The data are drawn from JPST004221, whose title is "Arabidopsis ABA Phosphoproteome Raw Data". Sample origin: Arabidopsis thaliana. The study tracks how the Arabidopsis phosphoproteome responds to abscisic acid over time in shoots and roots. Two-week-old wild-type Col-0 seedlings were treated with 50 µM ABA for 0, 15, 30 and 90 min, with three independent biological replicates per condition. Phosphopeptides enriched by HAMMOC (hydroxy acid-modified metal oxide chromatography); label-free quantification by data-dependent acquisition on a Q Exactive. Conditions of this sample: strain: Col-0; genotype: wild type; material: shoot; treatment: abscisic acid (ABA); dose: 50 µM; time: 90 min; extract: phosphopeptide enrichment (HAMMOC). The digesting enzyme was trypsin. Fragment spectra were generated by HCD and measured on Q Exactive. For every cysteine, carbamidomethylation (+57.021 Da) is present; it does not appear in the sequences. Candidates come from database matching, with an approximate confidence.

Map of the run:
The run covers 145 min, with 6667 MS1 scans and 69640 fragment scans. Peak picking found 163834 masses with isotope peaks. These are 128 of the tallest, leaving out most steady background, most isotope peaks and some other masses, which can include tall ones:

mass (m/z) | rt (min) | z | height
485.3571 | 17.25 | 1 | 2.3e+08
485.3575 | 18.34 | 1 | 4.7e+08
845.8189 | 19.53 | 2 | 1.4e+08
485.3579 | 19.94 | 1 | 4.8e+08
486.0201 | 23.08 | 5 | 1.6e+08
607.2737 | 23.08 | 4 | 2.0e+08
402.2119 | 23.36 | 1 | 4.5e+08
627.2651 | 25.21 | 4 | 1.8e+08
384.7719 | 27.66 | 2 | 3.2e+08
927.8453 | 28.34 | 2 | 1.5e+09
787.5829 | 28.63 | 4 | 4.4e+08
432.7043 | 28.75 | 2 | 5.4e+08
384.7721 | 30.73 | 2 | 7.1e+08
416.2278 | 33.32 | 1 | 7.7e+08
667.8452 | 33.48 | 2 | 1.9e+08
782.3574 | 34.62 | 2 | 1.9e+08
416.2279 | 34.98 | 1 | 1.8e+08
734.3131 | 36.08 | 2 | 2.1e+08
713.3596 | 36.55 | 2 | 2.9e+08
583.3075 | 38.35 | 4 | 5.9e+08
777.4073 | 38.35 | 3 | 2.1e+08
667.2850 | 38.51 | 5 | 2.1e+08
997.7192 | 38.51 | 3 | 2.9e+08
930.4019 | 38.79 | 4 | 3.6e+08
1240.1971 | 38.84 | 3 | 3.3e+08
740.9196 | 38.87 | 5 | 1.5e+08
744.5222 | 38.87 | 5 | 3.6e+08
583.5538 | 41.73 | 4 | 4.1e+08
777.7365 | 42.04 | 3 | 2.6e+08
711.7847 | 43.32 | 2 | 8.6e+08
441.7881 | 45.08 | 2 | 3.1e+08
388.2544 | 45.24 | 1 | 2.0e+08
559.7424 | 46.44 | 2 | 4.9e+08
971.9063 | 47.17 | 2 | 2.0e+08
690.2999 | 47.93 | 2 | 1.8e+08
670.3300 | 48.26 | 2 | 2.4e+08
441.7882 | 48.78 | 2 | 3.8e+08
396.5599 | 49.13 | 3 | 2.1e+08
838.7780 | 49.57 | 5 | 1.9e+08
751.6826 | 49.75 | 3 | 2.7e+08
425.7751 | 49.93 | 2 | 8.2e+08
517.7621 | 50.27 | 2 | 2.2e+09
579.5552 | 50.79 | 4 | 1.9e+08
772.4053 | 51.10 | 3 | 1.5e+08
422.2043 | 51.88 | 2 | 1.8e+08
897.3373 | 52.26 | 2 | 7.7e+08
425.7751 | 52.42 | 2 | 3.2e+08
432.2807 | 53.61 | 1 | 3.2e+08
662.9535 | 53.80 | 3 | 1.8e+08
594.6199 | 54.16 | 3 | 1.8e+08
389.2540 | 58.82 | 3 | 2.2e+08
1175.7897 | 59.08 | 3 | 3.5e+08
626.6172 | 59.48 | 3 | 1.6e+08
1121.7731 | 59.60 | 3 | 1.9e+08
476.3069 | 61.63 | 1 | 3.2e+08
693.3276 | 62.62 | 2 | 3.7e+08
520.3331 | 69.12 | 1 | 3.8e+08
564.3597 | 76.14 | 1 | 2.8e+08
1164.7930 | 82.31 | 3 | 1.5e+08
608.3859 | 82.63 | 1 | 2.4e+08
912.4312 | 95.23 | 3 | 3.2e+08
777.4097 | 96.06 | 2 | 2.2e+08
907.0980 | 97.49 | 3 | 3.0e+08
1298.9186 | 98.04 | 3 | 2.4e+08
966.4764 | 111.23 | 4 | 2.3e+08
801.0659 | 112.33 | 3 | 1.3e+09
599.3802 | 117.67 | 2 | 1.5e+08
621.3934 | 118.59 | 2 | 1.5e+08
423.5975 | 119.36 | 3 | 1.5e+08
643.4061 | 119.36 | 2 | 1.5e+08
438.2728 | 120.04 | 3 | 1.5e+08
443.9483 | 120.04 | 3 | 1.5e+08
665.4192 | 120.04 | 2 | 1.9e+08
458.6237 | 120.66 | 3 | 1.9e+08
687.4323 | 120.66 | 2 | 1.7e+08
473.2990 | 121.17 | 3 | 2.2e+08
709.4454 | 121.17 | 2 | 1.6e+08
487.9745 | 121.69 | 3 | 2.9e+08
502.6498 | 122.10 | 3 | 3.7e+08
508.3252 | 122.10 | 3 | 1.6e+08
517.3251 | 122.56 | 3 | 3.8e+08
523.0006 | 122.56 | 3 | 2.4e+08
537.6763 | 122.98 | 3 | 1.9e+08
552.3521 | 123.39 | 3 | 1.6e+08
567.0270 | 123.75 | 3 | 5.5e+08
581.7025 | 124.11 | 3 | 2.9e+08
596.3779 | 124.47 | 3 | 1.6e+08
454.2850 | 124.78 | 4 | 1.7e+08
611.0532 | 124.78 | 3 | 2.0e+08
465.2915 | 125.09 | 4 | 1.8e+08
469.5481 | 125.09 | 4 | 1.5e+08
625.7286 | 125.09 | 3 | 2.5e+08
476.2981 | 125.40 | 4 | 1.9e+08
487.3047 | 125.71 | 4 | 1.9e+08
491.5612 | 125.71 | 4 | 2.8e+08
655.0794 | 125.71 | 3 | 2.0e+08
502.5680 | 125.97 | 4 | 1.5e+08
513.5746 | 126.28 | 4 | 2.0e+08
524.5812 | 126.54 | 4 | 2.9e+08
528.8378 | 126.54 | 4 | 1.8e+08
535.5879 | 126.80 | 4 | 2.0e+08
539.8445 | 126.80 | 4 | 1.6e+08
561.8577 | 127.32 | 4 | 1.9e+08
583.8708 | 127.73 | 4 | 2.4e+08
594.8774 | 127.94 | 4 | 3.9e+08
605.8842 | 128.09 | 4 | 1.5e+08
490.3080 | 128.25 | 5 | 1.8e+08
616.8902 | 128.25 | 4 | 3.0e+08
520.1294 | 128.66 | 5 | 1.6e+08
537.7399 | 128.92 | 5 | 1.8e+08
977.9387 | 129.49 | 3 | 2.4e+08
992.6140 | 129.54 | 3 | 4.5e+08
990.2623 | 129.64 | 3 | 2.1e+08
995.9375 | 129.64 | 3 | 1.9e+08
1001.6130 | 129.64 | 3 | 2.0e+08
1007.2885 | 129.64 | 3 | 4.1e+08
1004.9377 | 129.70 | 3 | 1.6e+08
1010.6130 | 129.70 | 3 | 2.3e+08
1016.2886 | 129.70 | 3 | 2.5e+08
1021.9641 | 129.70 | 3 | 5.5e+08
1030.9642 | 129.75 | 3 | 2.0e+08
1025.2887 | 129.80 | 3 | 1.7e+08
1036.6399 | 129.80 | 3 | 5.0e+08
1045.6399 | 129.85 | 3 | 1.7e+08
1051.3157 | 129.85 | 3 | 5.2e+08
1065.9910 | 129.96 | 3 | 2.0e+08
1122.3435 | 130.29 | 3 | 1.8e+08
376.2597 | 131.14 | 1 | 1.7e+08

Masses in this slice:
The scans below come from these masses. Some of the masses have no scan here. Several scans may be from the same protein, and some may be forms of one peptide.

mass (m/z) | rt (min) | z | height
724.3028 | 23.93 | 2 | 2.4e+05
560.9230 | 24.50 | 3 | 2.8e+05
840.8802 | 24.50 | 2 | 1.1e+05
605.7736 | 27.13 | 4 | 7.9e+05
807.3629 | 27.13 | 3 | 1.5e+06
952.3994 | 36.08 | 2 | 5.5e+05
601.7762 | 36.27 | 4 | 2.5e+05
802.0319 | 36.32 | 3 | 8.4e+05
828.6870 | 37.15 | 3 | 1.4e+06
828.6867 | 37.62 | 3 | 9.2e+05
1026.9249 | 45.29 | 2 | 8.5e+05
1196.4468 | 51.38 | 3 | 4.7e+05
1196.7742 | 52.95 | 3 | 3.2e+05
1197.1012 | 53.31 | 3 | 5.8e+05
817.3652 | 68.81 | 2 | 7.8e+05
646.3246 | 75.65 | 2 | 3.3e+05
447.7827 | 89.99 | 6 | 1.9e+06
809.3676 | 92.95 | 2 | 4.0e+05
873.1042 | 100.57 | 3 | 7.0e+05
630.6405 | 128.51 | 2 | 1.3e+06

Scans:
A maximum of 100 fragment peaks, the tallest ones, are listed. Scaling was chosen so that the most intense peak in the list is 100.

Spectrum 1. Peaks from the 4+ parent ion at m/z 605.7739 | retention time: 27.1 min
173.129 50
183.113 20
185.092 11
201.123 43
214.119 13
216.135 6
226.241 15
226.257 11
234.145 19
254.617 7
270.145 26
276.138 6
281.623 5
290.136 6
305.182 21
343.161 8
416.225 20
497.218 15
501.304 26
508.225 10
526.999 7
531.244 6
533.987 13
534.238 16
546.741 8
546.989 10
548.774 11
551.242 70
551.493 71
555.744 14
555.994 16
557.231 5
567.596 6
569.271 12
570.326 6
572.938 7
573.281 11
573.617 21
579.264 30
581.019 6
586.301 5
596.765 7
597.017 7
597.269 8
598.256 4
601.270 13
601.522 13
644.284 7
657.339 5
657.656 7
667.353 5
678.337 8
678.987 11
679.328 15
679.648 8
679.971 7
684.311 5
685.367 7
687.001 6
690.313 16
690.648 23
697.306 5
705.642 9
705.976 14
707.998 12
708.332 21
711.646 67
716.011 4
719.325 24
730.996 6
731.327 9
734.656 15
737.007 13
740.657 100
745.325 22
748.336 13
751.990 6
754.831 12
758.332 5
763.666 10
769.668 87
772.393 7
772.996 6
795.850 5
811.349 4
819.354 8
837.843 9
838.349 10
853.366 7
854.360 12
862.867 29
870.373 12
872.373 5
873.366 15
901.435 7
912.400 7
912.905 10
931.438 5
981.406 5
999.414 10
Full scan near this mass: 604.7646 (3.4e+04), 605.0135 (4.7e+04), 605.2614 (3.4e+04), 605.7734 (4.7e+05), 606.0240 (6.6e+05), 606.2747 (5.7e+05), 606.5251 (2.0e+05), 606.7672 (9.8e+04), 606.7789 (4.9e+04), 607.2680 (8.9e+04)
Call: LSSPSDKDTPSM(+15.99)NTM(+15.99)KS(+79.97)PVASK
Match confidence: 0.80
Alternative assignments: LSSPSDKDTPS(+79.97)M(+15.99)NTM(+15.99)KSPVASK, probability 0.10; another sequence or form, probability 0.10
Labelled peaks for the first candidate: {"173.129": "a2", "183.113": "b2-H2O", "201.123": "b2", "216.135": "y2-H2O", "234.145": "y2", "270.145": "b3-H2O", "305.182": "y3", "497.218": "y13 3+", "501.304": "y5", "533.987": "y19 4+", "534.238": "y19 4+ isotope", "555.744": "y20 4+", "555.994": "y20 4+ isotope", "570.326": "y6-H3PO4", "601.270": "precursor-H2O 4+", "601.522": "precursor-NH3 4+", "644.284": "y11-H2O 2+", "705.976": "b19 3+", "711.646": "y19 3+", "740.657": "y20 3+", "745.325": "y13 2+", "769.668": "y21 3+", "795.850": "y14 2+", "853.366": "y15 2+", "931.438": "b9"}

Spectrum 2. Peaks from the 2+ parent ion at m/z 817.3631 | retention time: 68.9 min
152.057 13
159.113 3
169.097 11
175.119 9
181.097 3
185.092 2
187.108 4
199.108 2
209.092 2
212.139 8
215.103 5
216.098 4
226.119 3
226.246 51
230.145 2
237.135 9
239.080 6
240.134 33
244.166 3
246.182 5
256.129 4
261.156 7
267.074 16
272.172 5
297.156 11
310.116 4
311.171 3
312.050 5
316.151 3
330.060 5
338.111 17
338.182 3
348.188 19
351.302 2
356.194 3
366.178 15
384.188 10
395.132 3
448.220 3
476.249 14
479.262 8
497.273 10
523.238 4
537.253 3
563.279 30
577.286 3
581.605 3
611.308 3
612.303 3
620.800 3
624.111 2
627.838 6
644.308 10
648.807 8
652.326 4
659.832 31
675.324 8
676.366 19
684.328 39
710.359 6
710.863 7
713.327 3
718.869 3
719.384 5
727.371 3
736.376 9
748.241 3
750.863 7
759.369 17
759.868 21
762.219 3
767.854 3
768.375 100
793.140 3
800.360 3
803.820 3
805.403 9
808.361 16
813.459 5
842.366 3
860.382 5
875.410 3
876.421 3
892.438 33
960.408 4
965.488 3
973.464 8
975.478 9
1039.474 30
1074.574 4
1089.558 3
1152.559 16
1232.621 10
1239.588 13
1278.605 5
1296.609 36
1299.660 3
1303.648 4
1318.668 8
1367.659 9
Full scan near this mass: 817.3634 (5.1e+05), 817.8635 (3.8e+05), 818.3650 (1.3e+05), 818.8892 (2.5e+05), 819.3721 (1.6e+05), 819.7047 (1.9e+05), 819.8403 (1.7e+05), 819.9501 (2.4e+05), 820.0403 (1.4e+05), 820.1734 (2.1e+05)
Call: S(+79.97)VAGSLM(+15.99)SELSQSNK
Match confidence: 0.99
Alternative assignments: -
Labelled peaks: {"169.097": "b2-H3PO4", "216.098": "internal-SQ", "239.080": "a2", "240.134": "b3-H3PO4", "261.156": "y2", "267.074": "b2", "297.156": "b4-H3PO4", "310.116": "a3", "338.111": "b3", "348.188": "y3", "384.188": "b5-H3PO4", "395.132": "b4", "476.249": "y4", "497.273": "b6-H3PO4", "563.279": "y5", "644.308": "b7-H3PO4", "648.807": "y12 2+", "652.326": "y13-CH4SO 2+", "675.324": "y13-H2O 2+", "676.366": "y6", "684.328": "y13 2+", "768.375": "precursor-H3PO4 2+", "805.403": "y7", "808.361": "precursor-H2O 2+", "860.382": "b9-H3PO4", "875.410": "y8-NH3", "876.421": "y8-NH3 isotope", "892.438": "y8", "973.464": "b10-H3PO4", "975.478": "y9-CH4SO", "1039.474": "y9", "1152.559": "y10", "1232.621": "y12-CH4SO", "1239.588": "y11", "1278.605": "y12-H2O", "1296.609": "y12", "1303.648": "y13-CH4SO", "1367.659": "y13"}

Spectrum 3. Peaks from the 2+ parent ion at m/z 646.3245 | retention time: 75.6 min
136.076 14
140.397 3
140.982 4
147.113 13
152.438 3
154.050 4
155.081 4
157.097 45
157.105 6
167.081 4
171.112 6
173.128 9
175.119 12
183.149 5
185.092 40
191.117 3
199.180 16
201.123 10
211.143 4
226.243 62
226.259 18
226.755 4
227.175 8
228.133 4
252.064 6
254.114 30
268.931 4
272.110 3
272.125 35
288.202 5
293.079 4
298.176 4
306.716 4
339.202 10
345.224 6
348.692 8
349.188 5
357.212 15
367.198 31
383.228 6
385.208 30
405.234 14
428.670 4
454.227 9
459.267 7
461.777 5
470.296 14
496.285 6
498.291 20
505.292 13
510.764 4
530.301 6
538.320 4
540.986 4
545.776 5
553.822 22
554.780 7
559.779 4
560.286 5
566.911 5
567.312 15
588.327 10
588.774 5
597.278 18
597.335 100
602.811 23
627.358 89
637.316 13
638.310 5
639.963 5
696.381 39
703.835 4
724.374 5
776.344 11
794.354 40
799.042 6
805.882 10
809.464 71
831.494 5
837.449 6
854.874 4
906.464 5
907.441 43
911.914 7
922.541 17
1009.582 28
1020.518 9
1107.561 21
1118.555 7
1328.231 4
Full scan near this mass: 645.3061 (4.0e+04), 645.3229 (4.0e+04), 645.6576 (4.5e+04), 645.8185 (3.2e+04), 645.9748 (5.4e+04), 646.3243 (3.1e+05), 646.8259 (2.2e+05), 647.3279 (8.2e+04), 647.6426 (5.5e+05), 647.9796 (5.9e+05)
Call: SPSLLS(+79.97)PANGIR
Match confidence: 0.99
Alternative assignments: -
Labelled peaks: {"157.097": "a2", "167.081": "b2-H2O", "171.112": "internal-GI", "173.128": "internal-SL-CO", "175.119": "y1", "185.092": "b2", "199.180": "internal-LL-CO", "201.123": "internal-SL", "227.175": "internal-LL", "254.114": "b3-H2O", "272.125": "b3", "288.202": "y2", "298.176": "internal-PSL", "345.224": "y3", "348.692": "y7-H3PO4 2+", "357.212": "a4", "367.198": "b4-H2O", "385.208": "b4", "405.234": "y8-H3PO4 2+", "454.227": "y8 2+", "459.267": "y4", "461.777": "y9-H3PO4 2+", "470.296": "a5", "498.291": "b5", "505.292": "y10-H3PO4 2+", "510.764": "y9 2+", "530.301": "y5", "553.822": "y11-H3PO4 2+", "567.312": "b6-H3PO4", "597.335": "precursor-H3PO4 2+", "602.811": "y11 2+", "627.358": "y6", "637.316": "precursor-H2O 2+", "696.381": "y7-H3PO4", "776.344": "y7-H2O", "794.354": "y7", "809.464": "y8-H3PO4", "906.464": "b10-H3PO4", "907.441": "y8", "922.541": "y9-H3PO4", "1009.582": "y10-H3PO4", "1020.518": "y9", "1107.561": "y10"}

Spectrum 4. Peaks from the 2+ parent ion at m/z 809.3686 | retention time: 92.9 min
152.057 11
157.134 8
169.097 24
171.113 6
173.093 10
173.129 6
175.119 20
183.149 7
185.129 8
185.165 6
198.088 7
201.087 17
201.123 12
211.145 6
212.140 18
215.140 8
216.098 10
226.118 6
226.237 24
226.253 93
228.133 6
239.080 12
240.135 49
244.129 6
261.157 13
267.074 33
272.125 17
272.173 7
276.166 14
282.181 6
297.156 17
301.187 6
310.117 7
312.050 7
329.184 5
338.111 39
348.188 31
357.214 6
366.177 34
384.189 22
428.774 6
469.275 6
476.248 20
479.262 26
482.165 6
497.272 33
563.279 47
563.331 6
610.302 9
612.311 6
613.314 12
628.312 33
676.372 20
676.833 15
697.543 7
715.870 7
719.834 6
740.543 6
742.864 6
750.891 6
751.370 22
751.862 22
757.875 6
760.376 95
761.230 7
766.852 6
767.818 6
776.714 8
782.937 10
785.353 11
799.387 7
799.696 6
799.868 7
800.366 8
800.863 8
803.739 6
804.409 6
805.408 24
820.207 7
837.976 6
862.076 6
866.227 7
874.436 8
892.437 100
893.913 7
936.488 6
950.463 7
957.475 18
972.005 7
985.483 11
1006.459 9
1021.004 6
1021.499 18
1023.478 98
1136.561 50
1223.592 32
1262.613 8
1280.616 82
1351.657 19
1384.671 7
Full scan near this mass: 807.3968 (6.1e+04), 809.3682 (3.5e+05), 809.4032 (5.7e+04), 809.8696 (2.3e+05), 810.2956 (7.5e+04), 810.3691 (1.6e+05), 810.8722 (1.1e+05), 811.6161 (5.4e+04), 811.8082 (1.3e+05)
Compared with scan 2, this peptide measures about 15.99 Da lighter. Shared peaks include scan 2's b2, b3, y2, y3, y4, y5, y7 and y8. Moved by the same mass: that scan's y9 to 1023.478, y10 to 1136.561, y11 to 1223.592, y12 to 1280.616, y13 to 1351.657.
Call: S(+79.97)VAGSLMSELSQSNK
Match confidence: 0.90
Alternative assignments: -
Labelled peaks: {"169.097": "b2-H3PO4", "171.113": "internal-VA", "173.129": "internal-SL-CO", "198.088": "internal-SQ-H2O", "201.123": "internal-SL", "216.098": "internal-SQ", "228.133": "internal-VAG", "239.080": "a2", "240.135": "b3-H3PO4", "244.129": "y2-NH3", "261.157": "y2", "267.074": "b2", "297.156": "b4-H3PO4", "310.117": "a3", "329.184": "internal-LSQ", "338.111": "b3", "348.188": "y3", "384.189": "b5-H3PO4", "476.248": "y4", "482.165": "b5", "497.272": "b6-H3PO4", "563.279": "y5", "628.312": "b7-H3PO4", "760.376": "precursor-H3PO4 2+", "800.366": "precursor-H2O 2+", "800.863": "precursor-H2O 2+ isotope", "805.408": "y7", "874.436": "y8-H2O", "892.437": "y8", "957.475": "b10-H3PO4", "1006.459": "y9-NH3", "1023.478": "y9", "1136.561": "y10", "1223.592": "y11", "1262.613": "y12-H2O", "1280.616": "y12", "1351.657": "y13"}

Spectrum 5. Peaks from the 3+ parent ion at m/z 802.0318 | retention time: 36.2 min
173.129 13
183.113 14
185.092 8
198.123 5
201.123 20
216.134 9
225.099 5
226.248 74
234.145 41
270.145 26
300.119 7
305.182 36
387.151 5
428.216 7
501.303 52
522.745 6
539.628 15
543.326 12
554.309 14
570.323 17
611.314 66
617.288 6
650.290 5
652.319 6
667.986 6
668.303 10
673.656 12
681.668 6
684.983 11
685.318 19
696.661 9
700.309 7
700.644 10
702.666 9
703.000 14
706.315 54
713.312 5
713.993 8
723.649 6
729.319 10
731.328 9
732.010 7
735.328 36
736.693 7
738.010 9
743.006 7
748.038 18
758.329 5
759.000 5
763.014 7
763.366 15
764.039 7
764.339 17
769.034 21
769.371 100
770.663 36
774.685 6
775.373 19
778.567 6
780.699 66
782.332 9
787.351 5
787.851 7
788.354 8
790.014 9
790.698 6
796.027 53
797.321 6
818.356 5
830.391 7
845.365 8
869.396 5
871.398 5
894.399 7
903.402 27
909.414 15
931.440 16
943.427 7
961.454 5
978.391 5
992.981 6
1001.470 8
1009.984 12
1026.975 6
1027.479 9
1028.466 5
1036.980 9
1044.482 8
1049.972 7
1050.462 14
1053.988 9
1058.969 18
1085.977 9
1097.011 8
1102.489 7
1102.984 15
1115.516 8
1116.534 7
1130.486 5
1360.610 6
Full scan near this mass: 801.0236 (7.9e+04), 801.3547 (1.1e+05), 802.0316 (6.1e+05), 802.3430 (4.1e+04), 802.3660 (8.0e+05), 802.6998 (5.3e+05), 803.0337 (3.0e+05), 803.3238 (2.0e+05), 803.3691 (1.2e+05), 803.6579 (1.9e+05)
Call: LSSPSDKDTPSMNTM(+15.99)KS(+79.97)PVASK
Match confidence: 0.99
Alternative assignments: -
Labelled peaks: {"173.129": "a2", "183.113": "b2-H2O", "185.092": "internal-SP", "201.123": "b2", "216.134": "y2-H2O", "234.145": "y2", "270.145": "b3-H2O", "300.119": "internal-PSD", "305.182": "y3", "387.151": "internal-SPSD", "428.216": "internal-PSDK", "501.303": "y5", "522.745": "y9 2+", "570.323": "y6-H3PO4", "650.290": "y6-H2O", "668.303": "y6", "706.315": "y19 3+", "731.328": "b14 2+", "735.328": "y20 3+", "764.339": "y21 3+", "769.371": "precursor-H3PO4 3+", "780.699": "precursor-CH4SO 3+", "787.851": "y14 2+", "788.354": "y14 2+ isotope", "796.027": "precursor-H2O 3+", "830.391": "b8", "845.365": "y15 2+", "903.402": "b17-H3PO4 2+", "909.414": "y16 2+", "931.440": "b9", "943.427": "y8", "961.454": "y18-H3PO4 2+", "1001.470": "b19-H3PO4 2+", "1009.984": "y19-H3PO4 2+", "1026.975": "y19-CH4SO 2+", "1027.479": "y19-CH4SO 2+ isotope", "1036.980": "b20-H3PO4 2+", "1044.482": "y9", "1049.972": "y19-H2O 2+", "1050.462": "b19 2+", "1058.969": "y19 2+", "1085.977": "b20 2+", "1097.011": "y21-H3PO4 2+", "1102.489": "y20 2+", "1102.984": "y20 2+ isotope", "1115.516": "b11", "1360.610": "b13"}

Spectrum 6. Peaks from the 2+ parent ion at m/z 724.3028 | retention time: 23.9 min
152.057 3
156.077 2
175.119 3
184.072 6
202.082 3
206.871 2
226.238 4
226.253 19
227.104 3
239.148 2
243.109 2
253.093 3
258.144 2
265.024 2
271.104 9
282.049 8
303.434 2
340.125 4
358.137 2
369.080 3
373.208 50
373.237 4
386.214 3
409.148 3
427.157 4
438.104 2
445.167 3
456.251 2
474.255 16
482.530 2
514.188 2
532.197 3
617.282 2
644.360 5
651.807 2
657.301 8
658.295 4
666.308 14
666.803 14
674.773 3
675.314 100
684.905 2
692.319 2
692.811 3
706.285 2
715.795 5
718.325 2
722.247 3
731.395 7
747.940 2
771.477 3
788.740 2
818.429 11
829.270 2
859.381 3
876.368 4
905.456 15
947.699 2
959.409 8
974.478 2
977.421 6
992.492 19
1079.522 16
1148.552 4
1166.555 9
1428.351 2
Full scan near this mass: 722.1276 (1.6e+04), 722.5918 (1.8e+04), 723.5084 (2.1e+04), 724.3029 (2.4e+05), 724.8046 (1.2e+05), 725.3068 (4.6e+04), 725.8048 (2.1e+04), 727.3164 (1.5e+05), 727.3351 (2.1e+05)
Call: S(+79.97)NSSSSSSGLTPEK
Match confidence: 0.99
Alternative assignments: -
Labelled peaks: {"184.072": "b2-H3PO4", "202.082": "internal-NS", "227.104": "internal-PE", "258.144": "y2-H2O", "265.024": "b2-NH3", "271.104": "b3-H3PO4", "282.049": "b2", "358.137": "b4-H3PO4", "369.080": "b3", "373.208": "y3", "438.104": "b4-H2O", "445.167": "b5-H3PO4", "474.255": "y4", "532.197": "b6-H3PO4", "644.360": "y6", "675.314": "precursor-H3PO4 2+", "715.795": "precursor-NH3 2+", "731.395": "y7", "818.429": "y8", "876.368": "b10-H3PO4", "905.456": "y9", "974.478": "y10-H2O", "977.421": "b11-H3PO4", "992.492": "y10", "1079.522": "y11", "1148.552": "y12-H2O", "1166.555": "y12"}

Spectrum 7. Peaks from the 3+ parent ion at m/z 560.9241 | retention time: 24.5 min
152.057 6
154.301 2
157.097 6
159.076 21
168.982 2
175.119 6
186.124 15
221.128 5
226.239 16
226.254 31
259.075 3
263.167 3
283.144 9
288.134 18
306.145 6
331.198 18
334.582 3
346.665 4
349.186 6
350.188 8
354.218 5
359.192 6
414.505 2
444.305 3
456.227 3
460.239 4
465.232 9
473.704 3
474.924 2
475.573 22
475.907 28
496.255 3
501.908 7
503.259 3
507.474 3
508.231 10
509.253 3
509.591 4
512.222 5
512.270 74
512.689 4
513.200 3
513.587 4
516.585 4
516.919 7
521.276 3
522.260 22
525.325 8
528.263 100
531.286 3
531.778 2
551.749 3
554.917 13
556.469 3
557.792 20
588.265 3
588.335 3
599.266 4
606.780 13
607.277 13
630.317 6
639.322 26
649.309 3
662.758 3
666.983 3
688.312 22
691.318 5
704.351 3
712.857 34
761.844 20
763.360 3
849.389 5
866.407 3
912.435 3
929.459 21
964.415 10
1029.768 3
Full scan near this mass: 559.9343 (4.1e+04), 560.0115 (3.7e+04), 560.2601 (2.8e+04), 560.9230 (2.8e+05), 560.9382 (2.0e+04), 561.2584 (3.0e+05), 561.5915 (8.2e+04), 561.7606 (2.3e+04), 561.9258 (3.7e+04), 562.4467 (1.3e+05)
Call: GTFYGKT(+79.97)EEKEPSK
Match confidence: 0.99
Alternative assignments: -
Labelled peaks: {"157.097": "y3-H2O 2+", "159.076": "b2", "186.124": "internal-GK", "288.134": "b3-H2O", "306.145": "b3", "331.198": "y3", "349.186": "internal-YGK", "350.188": "y6-H2O 2+", "359.192": "y6 2+", "460.239": "y4", "465.232": "y8-H3PO4 2+", "496.255": "internal-FYGK", "508.231": "y12 3+", "528.263": "precursor-H3PO4 3+", "554.917": "precursor-H2O 3+", "557.792": "y10-H3PO4 2+", "588.335": "y5", "606.780": "y10 2+", "607.277": "y10 2+ isotope", "639.322": "y11-H3PO4 2+", "688.312": "y11 2+", "712.857": "y12-H3PO4 2+", "761.844": "y12 2+", "866.407": "b8-H3PO4", "929.459": "y8-H3PO4"}

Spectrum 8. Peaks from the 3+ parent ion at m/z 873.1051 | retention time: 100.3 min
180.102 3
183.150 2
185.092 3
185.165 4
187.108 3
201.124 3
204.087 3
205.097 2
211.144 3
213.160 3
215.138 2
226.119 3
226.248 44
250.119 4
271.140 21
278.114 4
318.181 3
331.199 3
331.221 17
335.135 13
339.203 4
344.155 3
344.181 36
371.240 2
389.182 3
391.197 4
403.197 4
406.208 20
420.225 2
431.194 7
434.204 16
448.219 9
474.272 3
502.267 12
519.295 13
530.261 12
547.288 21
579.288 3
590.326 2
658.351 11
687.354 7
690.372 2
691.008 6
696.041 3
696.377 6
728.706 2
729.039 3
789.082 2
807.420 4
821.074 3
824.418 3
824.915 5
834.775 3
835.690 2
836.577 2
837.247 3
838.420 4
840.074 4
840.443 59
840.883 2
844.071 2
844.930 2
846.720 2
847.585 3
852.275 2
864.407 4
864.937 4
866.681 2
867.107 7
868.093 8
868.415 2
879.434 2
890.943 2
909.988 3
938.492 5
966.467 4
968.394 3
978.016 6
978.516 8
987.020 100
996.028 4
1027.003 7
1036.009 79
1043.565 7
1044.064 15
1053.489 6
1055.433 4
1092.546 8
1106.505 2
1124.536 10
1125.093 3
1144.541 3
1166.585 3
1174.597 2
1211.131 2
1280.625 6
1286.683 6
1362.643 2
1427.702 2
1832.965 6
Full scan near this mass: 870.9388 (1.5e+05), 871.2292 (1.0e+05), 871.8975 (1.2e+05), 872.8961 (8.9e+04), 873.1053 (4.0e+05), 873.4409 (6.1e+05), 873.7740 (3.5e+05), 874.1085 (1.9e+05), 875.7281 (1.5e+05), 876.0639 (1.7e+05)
Call: VGNYLPGHLNLLASLSGGS(+79.97)PGSDRR
Match confidence: 0.90
Alternative assignments: -
Labelled peaks: {"183.150": "internal-LP-CO", "201.124": "internal-SL", "211.144": "internal-LP", "250.119": "internal-NY-CO", "271.140": "b3", "278.114": "internal-NY", "331.221": "y2", "335.135": "internal-GNY", "344.181": "y6 2+", "391.197": "internal-NYL", "406.208": "a4", "434.204": "b4", "448.219": "internal-GNYL", "519.295": "a5", "530.261": "b5-NH3", "547.288": "b5", "579.288": "y12-H3PO4 2+", "687.354": "y6", "821.074": "y23 3+", "838.420": "b8", "840.074": "y24 3+", "840.443": "precursor-H3PO4 3+", "909.988": "y18-H3PO4 2+", "938.492": "y19-H3PO4 2+", "968.394": "y9", "987.020": "y20-H3PO4 2+", "1027.003": "y20-H2O 2+", "1036.009": "y20 2+", "1043.565": "y21-H3PO4 2+", "1044.064": "y21-H3PO4 2+ isotope", "1055.433": "y10", "1092.546": "y21 2+", "1125.093": "y22-H3PO4 2+", "1832.965": "b19-H3PO4"}

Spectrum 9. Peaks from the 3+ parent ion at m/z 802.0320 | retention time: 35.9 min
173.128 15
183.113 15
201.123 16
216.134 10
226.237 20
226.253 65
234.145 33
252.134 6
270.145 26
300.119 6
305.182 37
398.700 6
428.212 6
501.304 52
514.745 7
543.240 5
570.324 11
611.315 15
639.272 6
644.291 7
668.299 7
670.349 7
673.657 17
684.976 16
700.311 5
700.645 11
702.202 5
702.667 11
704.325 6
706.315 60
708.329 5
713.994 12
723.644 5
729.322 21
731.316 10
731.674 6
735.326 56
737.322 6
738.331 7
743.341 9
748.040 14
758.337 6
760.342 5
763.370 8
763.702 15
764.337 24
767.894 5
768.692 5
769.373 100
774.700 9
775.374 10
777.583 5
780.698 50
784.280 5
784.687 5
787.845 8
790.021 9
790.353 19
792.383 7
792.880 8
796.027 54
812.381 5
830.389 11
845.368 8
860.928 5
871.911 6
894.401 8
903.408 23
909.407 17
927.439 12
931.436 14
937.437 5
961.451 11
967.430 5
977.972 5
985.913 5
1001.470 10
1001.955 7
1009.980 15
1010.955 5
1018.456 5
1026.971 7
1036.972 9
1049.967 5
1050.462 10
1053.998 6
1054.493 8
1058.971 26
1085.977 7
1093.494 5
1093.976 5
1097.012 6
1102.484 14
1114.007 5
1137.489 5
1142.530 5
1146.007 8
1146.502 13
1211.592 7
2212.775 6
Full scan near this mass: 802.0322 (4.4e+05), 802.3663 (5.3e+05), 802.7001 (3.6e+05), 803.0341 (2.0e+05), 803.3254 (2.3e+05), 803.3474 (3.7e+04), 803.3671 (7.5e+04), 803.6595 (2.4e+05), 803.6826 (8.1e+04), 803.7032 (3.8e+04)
Same precursor as scan 5 and at about the same time. A modification may sit on another residue here, which would move the fragments between the two sites. Recurring here: that scan's y14 2+, y15 2+, y16 2+, y19 2+, y19 3+, y20 2+, y20 3+ and y21 3+.
Call: LSSPSDKDTPSM(+15.99)NTMKS(+79.97)PVASK
Match confidence: 0.98
Alternative assignments: -
Labelled peaks: {"173.128": "a2", "183.113": "b2-H2O", "201.123": "b2", "216.134": "y2-H2O", "234.145": "y2", "270.145": "b3-H2O", "300.119": "internal-PSD", "305.182": "y3", "398.700": "y7 2+", "428.212": "internal-PSDK", "501.304": "y5", "514.745": "b10 2+", "543.240": "internal-PSDKD", "570.324": "y6-H3PO4", "644.291": "internal-PSDKDT", "668.299": "y6", "706.315": "y19 3+", "735.326": "y20 3+", "737.322": "y13 2+", "764.337": "y21 3+", "769.373": "precursor-H3PO4 3+", "780.698": "precursor-CH4SO 3+", "787.845": "y14 2+", "796.027": "precursor-H2O 3+", "812.381": "b8-H2O", "830.389": "b8", "845.368": "y15 2+", "903.408": "b17-H3PO4 2+", "909.407": "y16 2+", "927.439": "y8", "931.436": "b9", "961.451": "y18-H3PO4 2+", "1001.470": "b19-H3PO4 2+", "1009.980": "y19-H3PO4 2+", "1026.971": "y19-CH4SO 2+", "1036.972": "b20-H3PO4 2+", "1049.967": "y19-H2O 2+", "1050.462": "b19 2+", "1058.971": "y19 2+", "1085.977": "b20 2+", "1093.494": "y20-H2O 2+", "1093.976": "y20-NH3 2+", "1097.012": "y21-H3PO4 2+", "1102.484": "y20 2+", "1114.007": "y21-CH4SO 2+", "1137.489": "y21-NH3 2+", "1142.530": "y10", "1146.007": "y21 2+", "1146.502": "y21 2+ isotope"}

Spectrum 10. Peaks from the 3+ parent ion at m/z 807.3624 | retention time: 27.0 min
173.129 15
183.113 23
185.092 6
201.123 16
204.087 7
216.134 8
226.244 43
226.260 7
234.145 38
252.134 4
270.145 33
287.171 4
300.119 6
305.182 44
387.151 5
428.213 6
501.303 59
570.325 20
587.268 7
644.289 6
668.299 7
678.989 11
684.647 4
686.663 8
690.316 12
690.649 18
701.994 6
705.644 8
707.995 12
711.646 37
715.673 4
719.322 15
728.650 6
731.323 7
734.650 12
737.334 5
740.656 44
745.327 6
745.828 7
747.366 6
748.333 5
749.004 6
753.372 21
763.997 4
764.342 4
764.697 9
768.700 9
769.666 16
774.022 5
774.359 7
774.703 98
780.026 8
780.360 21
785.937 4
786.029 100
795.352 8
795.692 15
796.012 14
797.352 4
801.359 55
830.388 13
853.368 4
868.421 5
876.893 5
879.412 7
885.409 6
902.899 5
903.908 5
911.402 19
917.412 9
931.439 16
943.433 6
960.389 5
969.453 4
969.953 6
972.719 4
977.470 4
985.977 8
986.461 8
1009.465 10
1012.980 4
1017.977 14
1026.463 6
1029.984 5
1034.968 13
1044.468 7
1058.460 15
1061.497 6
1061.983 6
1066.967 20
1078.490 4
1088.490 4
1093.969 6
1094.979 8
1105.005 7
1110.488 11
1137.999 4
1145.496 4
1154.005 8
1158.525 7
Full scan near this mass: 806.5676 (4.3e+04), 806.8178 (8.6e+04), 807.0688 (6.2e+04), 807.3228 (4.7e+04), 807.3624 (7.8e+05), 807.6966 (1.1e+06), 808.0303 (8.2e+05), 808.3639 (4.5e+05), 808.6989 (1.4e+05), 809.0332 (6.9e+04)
Relative to scan 9, this peptide measures about 15.99 Da heavier. Recurring here: that scan's b2, b8, b9, y2, y3, y5 and y6. Moved by the same mass, divided by the ion's charge: scan 9's b19 2+ to 1058.460, b20 2+ to 1093.969, y8 to 943.433, y10 to 1158.525, y13 2+ to 745.327.
Call: LSSPSDKDTPSM(+15.99)NTM(+15.99)KS(+79.97)PVASK
Match confidence: 0.99
Alternative assignments: -
Labelled peaks: {"173.129": "a2", "183.113": "b2-H2O", "185.092": "internal-SP", "201.123": "b2", "216.134": "y2-H2O", "234.145": "y2", "270.145": "b3-H2O", "287.171": "y3-H2O", "300.119": "internal-PSD", "305.182": "y3", "387.151": "internal-SPSD", "428.213": "internal-PSDK", "501.303": "y5", "570.325": "y6-H3PO4", "587.268": "b6", "644.289": "internal-PSDKDT", "668.299": "y6", "711.646": "y19 3+", "740.656": "y20 3+", "745.327": "y13 2+", "745.828": "y13 2+ isotope", "769.666": "y21 3+", "774.703": "precursor-H3PO4 3+", "786.029": "precursor-CH4SO 3+", "801.359": "precursor-H2O 3+", "830.388": "b8", "853.368": "y15 2+", "868.421": "y16-H3PO4 2+", "876.893": "b16 2+", "885.409": "y16-CH4SO 2+", "911.402": "b17-H3PO4 2+", "917.412": "y16 2+", "931.439": "b9", "943.433": "y8", "960.389": "b17 2+", "969.453": "y18-H3PO4 2+", "969.953": "y18-H3PO4 2+ isotope", "1009.465": "b19-H3PO4 2+", "1017.977": "y19-H3PO4 2+", "1026.463": "y9-H2O", "1034.968": "y19-CH4SO 2+", "1058.460": "b19 2+", "1061.497": "y20-H3PO4 2+", "1066.967": "y19 2+", "1078.490": "y20-CH4SO 2+", "1088.490": "b21-H3PO4 2+", "1093.969": "b20 2+", "1105.005": "y21-H3PO4 2+", "1110.488": "y20 2+", "1145.496": "y21-NH3 2+", "1154.005": "y21 2+", "1158.525": "y10"}

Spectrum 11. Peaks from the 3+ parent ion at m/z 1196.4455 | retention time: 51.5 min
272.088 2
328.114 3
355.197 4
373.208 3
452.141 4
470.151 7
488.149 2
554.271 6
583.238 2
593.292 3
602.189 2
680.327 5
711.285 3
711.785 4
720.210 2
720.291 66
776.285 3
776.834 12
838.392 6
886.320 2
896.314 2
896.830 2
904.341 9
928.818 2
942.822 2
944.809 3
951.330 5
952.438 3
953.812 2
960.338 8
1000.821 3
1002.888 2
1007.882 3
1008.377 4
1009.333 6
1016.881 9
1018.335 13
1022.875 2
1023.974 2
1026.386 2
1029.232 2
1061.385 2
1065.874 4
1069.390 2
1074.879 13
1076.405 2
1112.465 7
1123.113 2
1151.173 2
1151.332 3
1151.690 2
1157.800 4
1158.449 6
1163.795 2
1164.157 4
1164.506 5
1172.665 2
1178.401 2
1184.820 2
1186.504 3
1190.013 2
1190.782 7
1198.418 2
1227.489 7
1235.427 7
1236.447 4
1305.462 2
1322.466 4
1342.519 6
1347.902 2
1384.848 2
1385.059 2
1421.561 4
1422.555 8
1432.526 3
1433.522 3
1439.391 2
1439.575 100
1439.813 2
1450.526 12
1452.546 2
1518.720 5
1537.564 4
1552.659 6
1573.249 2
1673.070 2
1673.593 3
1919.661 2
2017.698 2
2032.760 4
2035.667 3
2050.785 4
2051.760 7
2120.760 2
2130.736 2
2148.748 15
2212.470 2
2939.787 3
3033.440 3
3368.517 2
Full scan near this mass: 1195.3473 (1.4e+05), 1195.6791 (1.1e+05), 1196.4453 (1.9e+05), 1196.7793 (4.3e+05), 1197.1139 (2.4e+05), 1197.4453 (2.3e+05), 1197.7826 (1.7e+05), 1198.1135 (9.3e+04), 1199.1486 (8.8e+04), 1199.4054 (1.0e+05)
Call: DSSGEHYQNGCSQSS(+79.97)DSEIPDDCNGTSGYEPK
Match confidence: 0.65
Alternative assignments: DSSGEHYQNGCSQSSDS(+79.97)EIPDDCNGTSGYEPK, probability 0.30; DSSGEHYQNGCSQS(+79.97)SDSEIPDDCNGTSGYEPK, probability 0.05
Labelled peaks for the first candidate: {"272.088": "b3-H2O", "328.114": "internal-PDD", "355.197": "y3-H2O", "373.208": "y3", "593.292": "y5", "602.189": "internal-PDDCN", "680.327": "y6", "711.285": "y13-H2O 2+", "711.785": "y13-NH3 2+", "720.291": "y13 2+", "776.285": "b7", "776.834": "y14 2+", "838.392": "y8", "904.341": "b8", "944.809": "b17-H2O 2+", "952.438": "y9", "953.812": "b17 2+", "1009.333": "b18-H2O 2+", "1016.881": "y18-H2O 2+", "1018.335": "b18 2+", "1065.874": "b19-H2O 2+", "1069.390": "y19 2+", "1074.879": "b19 2+", "1112.465": "y10", "1163.795": "precursor-H3PO4 3+", "1190.782": "precursor-NH3 3+", "1227.489": "y11", "1235.427": "b11", "1322.466": "b12", "1342.519": "y12", "1421.561": "y13-H2O", "1422.555": "y13-NH3", "1432.526": "b13-H2O", "1433.522": "b13-H2O isotope", "1439.575": "y13", "1450.526": "b13", "1537.564": "b14", "1552.659": "y14", "2032.760": "y18-H2O", "2035.667": "b18", "2120.760": "y19-NH3", "2130.736": "b19-H2O", "2148.748": "b19"}

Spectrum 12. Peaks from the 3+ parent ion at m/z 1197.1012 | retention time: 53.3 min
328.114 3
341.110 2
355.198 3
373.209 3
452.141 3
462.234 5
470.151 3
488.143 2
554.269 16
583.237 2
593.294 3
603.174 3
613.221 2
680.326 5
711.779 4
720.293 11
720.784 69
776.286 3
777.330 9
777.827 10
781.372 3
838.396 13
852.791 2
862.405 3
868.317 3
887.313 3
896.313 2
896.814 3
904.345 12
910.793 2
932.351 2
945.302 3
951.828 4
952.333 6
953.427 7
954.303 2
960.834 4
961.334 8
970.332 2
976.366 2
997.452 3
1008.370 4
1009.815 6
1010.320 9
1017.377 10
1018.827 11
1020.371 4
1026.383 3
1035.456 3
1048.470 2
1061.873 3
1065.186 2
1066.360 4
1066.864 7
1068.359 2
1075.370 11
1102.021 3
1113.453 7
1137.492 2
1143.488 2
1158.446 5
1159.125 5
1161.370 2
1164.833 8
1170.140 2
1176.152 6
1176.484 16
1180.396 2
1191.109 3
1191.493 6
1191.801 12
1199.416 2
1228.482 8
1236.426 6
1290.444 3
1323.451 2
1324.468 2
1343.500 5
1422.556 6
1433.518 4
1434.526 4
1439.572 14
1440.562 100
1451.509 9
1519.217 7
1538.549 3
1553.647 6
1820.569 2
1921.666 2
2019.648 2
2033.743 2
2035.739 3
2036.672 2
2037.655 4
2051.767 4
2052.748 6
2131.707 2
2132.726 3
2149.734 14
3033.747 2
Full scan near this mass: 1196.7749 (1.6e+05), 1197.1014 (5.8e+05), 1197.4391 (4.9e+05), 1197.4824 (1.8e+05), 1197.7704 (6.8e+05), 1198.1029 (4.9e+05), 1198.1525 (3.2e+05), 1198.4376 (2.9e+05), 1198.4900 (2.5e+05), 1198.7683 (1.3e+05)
Call: DSSGEHYQNGCS(+79.97)QSSDSEIPDDCN(+0.98)GTSGYEPK as its M+1 isotope
Match confidence: 0.90
Alternative assignments: -
Labelled peaks: {"328.114": "internal-PDD", "355.198": "y3-H2O", "373.209": "y3", "488.143": "internal-PDDC", "593.294": "y5", "603.174": "internal-PDDCN(+0.98)", "613.221": "b6", "680.326": "y6", "711.779": "y13-H2O 2+", "720.784": "y13 2+", "776.286": "b7", "777.330": "y14 2+", "777.827": "y14 2+ isotope", "781.372": "y7", "838.396": "y8", "852.791": "b15 2+", "887.313": "b8-NH3", "904.345": "b8", "945.302": "b17-NH3 2+", "953.427": "y9", "1009.815": "b18-NH3 2+", "1010.320": "b18-NH3 2+ isotope", "1066.360": "b19-NH3 2+", "1066.864": "b19-NH3 2+ isotope", "1113.453": "y10", "1228.482": "y11", "1343.500": "y12", "1422.556": "y13-H2O", "1439.572": "y26-H3PO4 2+", "1440.562": "y13", "1553.647": "y14", "2131.707": "b19-NH3", "2132.726": "b19-NH3 isotope"}

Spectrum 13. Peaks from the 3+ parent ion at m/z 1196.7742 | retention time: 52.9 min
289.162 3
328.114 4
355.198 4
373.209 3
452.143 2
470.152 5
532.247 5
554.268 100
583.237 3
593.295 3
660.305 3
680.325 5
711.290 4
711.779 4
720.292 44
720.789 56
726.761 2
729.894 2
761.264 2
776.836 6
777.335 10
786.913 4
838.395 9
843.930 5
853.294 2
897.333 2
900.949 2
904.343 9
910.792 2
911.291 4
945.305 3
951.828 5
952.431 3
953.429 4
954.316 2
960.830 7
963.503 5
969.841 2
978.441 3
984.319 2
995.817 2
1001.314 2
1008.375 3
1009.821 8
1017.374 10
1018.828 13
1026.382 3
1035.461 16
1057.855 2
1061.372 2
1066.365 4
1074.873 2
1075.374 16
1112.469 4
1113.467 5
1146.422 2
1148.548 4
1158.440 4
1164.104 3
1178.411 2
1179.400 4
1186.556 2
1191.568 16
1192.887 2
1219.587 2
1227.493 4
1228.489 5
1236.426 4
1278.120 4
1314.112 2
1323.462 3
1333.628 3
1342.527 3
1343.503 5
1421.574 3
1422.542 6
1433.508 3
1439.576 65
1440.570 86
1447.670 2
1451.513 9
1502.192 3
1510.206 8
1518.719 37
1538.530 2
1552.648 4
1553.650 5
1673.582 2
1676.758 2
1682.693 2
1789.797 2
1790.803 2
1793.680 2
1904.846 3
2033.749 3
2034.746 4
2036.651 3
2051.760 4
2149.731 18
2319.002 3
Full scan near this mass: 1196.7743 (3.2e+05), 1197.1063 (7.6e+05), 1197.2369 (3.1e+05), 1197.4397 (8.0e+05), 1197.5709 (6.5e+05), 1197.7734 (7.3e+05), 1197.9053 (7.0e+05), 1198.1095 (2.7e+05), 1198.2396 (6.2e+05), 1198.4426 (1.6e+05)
Call: DSSGEHYQN(+0.98)GCS(+79.97)QSSDSEIPDDCNGTSGYEPK
Match confidence: 0.90
Alternative assignments: -
Labelled peaks: {"328.114": "internal-PDD", "355.198": "y3-H2O", "373.209": "y3", "593.295": "y5", "680.325": "y6", "711.290": "y13-H2O 2+", "711.779": "y13-NH3 2+", "720.292": "y13 2+", "720.789": "y13 2+ isotope", "776.836": "y14 2+", "777.335": "y14 2+ isotope", "838.395": "y8", "904.343": "b8", "910.792": "b16 2+", "911.291": "b16 2+ isotope", "945.305": "b17-H2O 2+", "952.431": "y9", "954.316": "b17 2+", "969.841": "b18-H3PO4 2+", "1009.821": "b18-H2O 2+", "1018.828": "b18 2+", "1026.382": "b19-H3PO4 2+", "1066.365": "b19-H2O 2+", "1075.374": "b19 2+", "1112.469": "y10", "1113.467": "y10 isotope", "1164.104": "precursor-H3PO4 3+", "1227.493": "y11", "1228.489": "y11 isotope", "1236.426": "b11", "1342.527": "y12", "1421.574": "y13-H2O", "1422.542": "y13-NH3", "1433.508": "b13-H3PO4", "1439.576": "y13", "1440.570": "y13 isotope", "1552.648": "y14", "1553.650": "y14 isotope", "2036.651": "b18", "2051.760": "b19-H3PO4", "2149.731": "b19"}

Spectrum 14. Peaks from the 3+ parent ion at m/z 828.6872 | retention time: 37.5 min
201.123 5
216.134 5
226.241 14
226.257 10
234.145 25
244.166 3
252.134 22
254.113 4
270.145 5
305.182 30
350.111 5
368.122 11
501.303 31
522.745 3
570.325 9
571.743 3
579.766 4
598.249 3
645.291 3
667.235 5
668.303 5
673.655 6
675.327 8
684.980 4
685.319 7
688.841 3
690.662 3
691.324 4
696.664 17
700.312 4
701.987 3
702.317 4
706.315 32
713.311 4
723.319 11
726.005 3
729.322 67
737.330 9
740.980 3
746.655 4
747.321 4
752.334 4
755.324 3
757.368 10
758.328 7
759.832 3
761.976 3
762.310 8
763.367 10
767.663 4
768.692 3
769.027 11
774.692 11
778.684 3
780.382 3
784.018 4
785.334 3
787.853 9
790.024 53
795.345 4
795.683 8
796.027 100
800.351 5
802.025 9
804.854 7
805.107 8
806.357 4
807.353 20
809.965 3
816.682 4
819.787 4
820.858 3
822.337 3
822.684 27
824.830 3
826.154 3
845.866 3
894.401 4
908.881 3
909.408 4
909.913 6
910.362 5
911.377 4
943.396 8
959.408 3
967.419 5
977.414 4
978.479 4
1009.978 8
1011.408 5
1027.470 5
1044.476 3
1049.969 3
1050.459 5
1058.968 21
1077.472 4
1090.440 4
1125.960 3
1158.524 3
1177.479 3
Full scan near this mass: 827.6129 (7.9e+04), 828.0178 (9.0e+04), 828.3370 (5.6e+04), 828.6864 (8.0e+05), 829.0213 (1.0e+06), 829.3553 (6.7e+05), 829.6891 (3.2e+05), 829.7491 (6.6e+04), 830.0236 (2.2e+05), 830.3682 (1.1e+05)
Against scan 10, this peptide measures about 63.97 Da heavier. The peaks in common include scan 10's b2, y2, y3, y5, y6 and y10. Moved by the same mass, divided by the ion's charge: that scan's b16 2+ to 908.881, b19 2+ to 1090.440, b20 2+ to 1125.960, y20 3+ to 761.976.
Call: LSS(+79.97)PSDKDTPSMNTM(+15.99)KS(+79.97)PVASK
Match confidence: 0.95
Alternative assignments: -
Labelled peaks: {"201.123": "b2", "216.134": "y2-H2O", "234.145": "y2", "270.145": "b3-H3PO4", "305.182": "y3", "350.111": "b3-H2O", "368.122": "b3", "501.303": "y5", "522.745": "y9 2+", "570.325": "y6-H3PO4", "579.766": "y10 2+", "598.249": "b11 2+", "645.291": "y11 2+", "667.235": "b6", "668.303": "y6", "706.315": "y19 3+", "737.330": "y13 2+", "761.976": "y20 3+", "762.310": "b14-H2O 2+", "787.853": "y14 2+", "796.027": "precursor-H3PO4 3+", "807.353": "precursor-CH4SO 3+", "822.684": "precursor-H2O 3+", "908.881": "b16 2+", "909.408": "y16 2+", "909.913": "y16 2+ isotope", "910.362": "b8", "943.396": "b17-H3PO4 2+", "1009.978": "y19-H3PO4 2+", "1011.408": "b9", "1044.476": "y9", "1049.969": "y19-H2O 2+", "1050.459": "y19-NH3 2+", "1058.968": "y19 2+", "1090.440": "b19 2+", "1125.960": "b20 2+", "1158.524": "y10", "1177.479": "b11-H2O"}

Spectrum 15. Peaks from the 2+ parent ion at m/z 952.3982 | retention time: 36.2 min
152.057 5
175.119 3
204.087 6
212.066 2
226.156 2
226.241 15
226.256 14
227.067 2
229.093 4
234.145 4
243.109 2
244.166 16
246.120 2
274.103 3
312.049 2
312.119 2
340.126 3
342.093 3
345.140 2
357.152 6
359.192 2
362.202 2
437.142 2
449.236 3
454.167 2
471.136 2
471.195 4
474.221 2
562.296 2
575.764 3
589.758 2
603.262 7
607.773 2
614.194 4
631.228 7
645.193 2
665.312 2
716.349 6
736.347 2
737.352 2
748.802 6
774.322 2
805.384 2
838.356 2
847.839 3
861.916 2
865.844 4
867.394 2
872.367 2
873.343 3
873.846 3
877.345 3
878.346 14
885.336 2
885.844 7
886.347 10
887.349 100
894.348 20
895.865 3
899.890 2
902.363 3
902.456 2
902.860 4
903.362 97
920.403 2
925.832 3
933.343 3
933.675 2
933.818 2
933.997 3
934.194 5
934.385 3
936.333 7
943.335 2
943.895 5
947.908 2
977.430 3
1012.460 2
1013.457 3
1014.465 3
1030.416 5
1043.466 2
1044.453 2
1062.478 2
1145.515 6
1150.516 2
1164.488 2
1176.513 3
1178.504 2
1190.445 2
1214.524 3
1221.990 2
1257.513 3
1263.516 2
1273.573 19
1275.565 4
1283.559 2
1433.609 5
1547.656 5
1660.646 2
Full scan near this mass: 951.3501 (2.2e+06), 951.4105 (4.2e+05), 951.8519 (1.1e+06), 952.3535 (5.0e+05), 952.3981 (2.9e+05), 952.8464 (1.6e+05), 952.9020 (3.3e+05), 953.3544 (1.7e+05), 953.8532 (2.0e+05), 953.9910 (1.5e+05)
Call: NNQNCPNCSVIEDDPK
Match confidence: 0.99
Alternative assignments: -
Labelled peaks: {"212.066": "b2-NH3", "226.156": "y2-H2O", "229.093": "b2", "244.166": "y2", "340.126": "b3-NH3", "357.152": "b3", "359.192": "y3", "454.167": "b4-NH3", "471.195": "b4", "474.221": "y4", "603.262": "y5", "614.194": "b5-NH3", "631.228": "b5", "716.349": "y6", "774.322": "y13 2+", "838.356": "y14 2+", "902.456": "y8", "943.895": "precursor-NH3 2+", "1062.478": "y9", "1176.513": "y10", "1273.573": "y11", "1433.609": "y12", "1547.656": "y13", "1660.646": "b14"}

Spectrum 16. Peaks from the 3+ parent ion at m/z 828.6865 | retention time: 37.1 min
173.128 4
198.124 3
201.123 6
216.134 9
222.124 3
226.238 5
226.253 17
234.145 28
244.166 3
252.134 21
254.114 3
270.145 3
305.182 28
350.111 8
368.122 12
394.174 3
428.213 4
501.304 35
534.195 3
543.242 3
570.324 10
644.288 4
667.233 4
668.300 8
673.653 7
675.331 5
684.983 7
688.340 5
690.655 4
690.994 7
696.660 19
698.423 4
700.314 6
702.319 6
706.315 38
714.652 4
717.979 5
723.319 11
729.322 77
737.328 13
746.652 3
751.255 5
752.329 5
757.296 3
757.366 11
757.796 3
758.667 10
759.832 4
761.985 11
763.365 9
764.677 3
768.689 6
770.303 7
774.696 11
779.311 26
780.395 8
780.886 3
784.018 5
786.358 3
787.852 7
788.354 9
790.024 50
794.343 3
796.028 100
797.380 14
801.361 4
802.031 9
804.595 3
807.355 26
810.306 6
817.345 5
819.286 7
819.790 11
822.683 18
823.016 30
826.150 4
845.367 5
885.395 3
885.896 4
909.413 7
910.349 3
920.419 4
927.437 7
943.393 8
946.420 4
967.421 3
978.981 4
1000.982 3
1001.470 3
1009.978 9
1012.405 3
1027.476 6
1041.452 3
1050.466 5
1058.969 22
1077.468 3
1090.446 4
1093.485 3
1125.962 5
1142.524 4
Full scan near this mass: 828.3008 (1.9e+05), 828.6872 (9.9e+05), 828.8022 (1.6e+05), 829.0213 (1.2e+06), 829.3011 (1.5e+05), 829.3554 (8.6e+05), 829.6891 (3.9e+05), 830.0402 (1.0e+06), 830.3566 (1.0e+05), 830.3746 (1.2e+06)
Same precursor as scan 14 and at about the same time. A modification may sit on another residue here, which would move the fragments between the two sites. The peaks in common include scan 14's y5, y6, y13 2+, y14 2+, y16 2+, y19 2+, y19 3+ and y20 3+.
Call: LSS(+79.97)PSDKDTPSM(+15.99)NTMKS(+79.97)PVASK
Match confidence: 0.98
Alternative assignments: -
Labelled peaks: {"173.128": "a2", "201.123": "b2", "216.134": "y2-H2O", "234.145": "y2", "270.145": "b3-H3PO4", "305.182": "y3", "350.111": "b3-H2O", "368.122": "b3", "428.213": "internal-PSDK", "501.304": "y5", "534.195": "b5-H2O", "543.242": "internal-PSDKD", "570.324": "y6-H3PO4", "644.288": "internal-PSDKDT", "667.233": "b6", "668.300": "y6", "688.340": "y13-H3PO4 2+", "698.423": "y7-H3PO4", "706.315": "y19 3+", "737.328": "y13 2+", "761.985": "y20 3+", "770.303": "b14-H2O 2+", "779.311": "b14 2+", "787.852": "y14 2+", "788.354": "y14 2+ isotope", "796.028": "precursor-H3PO4 3+", "807.355": "precursor-CH4SO 3+", "822.683": "precursor-H2O 3+", "823.016": "precursor-NH3 3+", "845.367": "y15 2+", "909.413": "y16 2+", "910.349": "b8", "927.437": "y8", "943.393": "b17-H3PO4 2+", "1009.978": "y19-H3PO4 2+", "1041.452": "b19-H3PO4 2+", "1058.969": "y19 2+", "1090.446": "b19 2+", "1093.485": "y20-H3PO4 2+", "1125.962": "b20 2+", "1142.524": "y10"}

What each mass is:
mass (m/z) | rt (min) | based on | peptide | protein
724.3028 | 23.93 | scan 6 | S(+79.97)NSSSSSSGLTPEK | FPP4
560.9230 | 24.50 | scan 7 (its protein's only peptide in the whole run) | GTFYGKT(+79.97)EEKEPSK | Ribulose bisphosphate carboxylase/oxygenase activase, chloroplastic (A0A178VW63) (rests on one peptide)
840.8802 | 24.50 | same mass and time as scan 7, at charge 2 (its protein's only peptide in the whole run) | GTFYGKT(+79.97)EEKEPSK | Ribulose bisphosphate carboxylase/oxygenase activase, chloroplastic (A0A178VW63) (rests on one peptide)
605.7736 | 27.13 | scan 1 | LSSPSDKDTPSM(+15.99)NTM(+15.99)KS(+79.97)PVASK (site uncertain) | FPP4
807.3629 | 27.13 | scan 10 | LSSPSDKDTPSM(+15.99)NTM(+15.99)KS(+79.97)PVASK | FPP4
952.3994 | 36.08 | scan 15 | NNQNCPNCSVIEDDPK | FPP4
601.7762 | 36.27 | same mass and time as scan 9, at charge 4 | LSSPSDKDTPSM(+15.99)NTMKS(+79.97)PVASK | FPP4
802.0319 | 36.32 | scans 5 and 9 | LSSPSDKDTPSMNTM(+15.99)KS(+79.97)PVASK | FPP4
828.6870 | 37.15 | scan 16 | LSS(+79.97)PSDKDTPSM(+15.99)NTMKS(+79.97)PVASK | FPP4
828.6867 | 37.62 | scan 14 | LSS(+79.97)PSDKDTPSMNTM(+15.99)KS(+79.97)PVASK | FPP4
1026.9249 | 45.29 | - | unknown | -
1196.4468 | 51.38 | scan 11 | DSSGEHYQNGCSQSS(+79.97)DSEIPDDCNGTSGYEPK (site uncertain) | FPP4
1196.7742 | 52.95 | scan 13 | DSSGEHYQN(+0.98)GCS(+79.97)QSSDSEIPDDCNGTSGYEPK | FPP4
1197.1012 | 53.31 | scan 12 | DSSGEHYQNGCS(+79.97)QSSDSEIPDDCN(+0.98)GTSGYEPK as its M+1 isotope | FPP4
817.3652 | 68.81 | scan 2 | S(+79.97)VAGSLM(+15.99)SELSQSNK | FPP4
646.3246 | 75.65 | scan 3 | SPSLLS(+79.97)PANGIR | SEC23A
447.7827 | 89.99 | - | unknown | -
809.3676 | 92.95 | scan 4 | S(+79.97)VAGSLMSELSQSNK | FPP4
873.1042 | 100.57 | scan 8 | VGNYLPGHLNLLASLSGGS(+79.97)PGSDRR | TCP domain-containing protein (A0A654G3F1)
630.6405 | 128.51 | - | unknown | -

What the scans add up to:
- Scans 1, 2, 4, 5, 6, 9, 10, 11, 12, 13, 14, 15 and 16: 5 peptides of Filament-like plant protein 4 (FPP4, Q0WSY2). These scans cover residues 444-458, 689-720, 846-861, 928-949 and 955-968 of its 982 residues.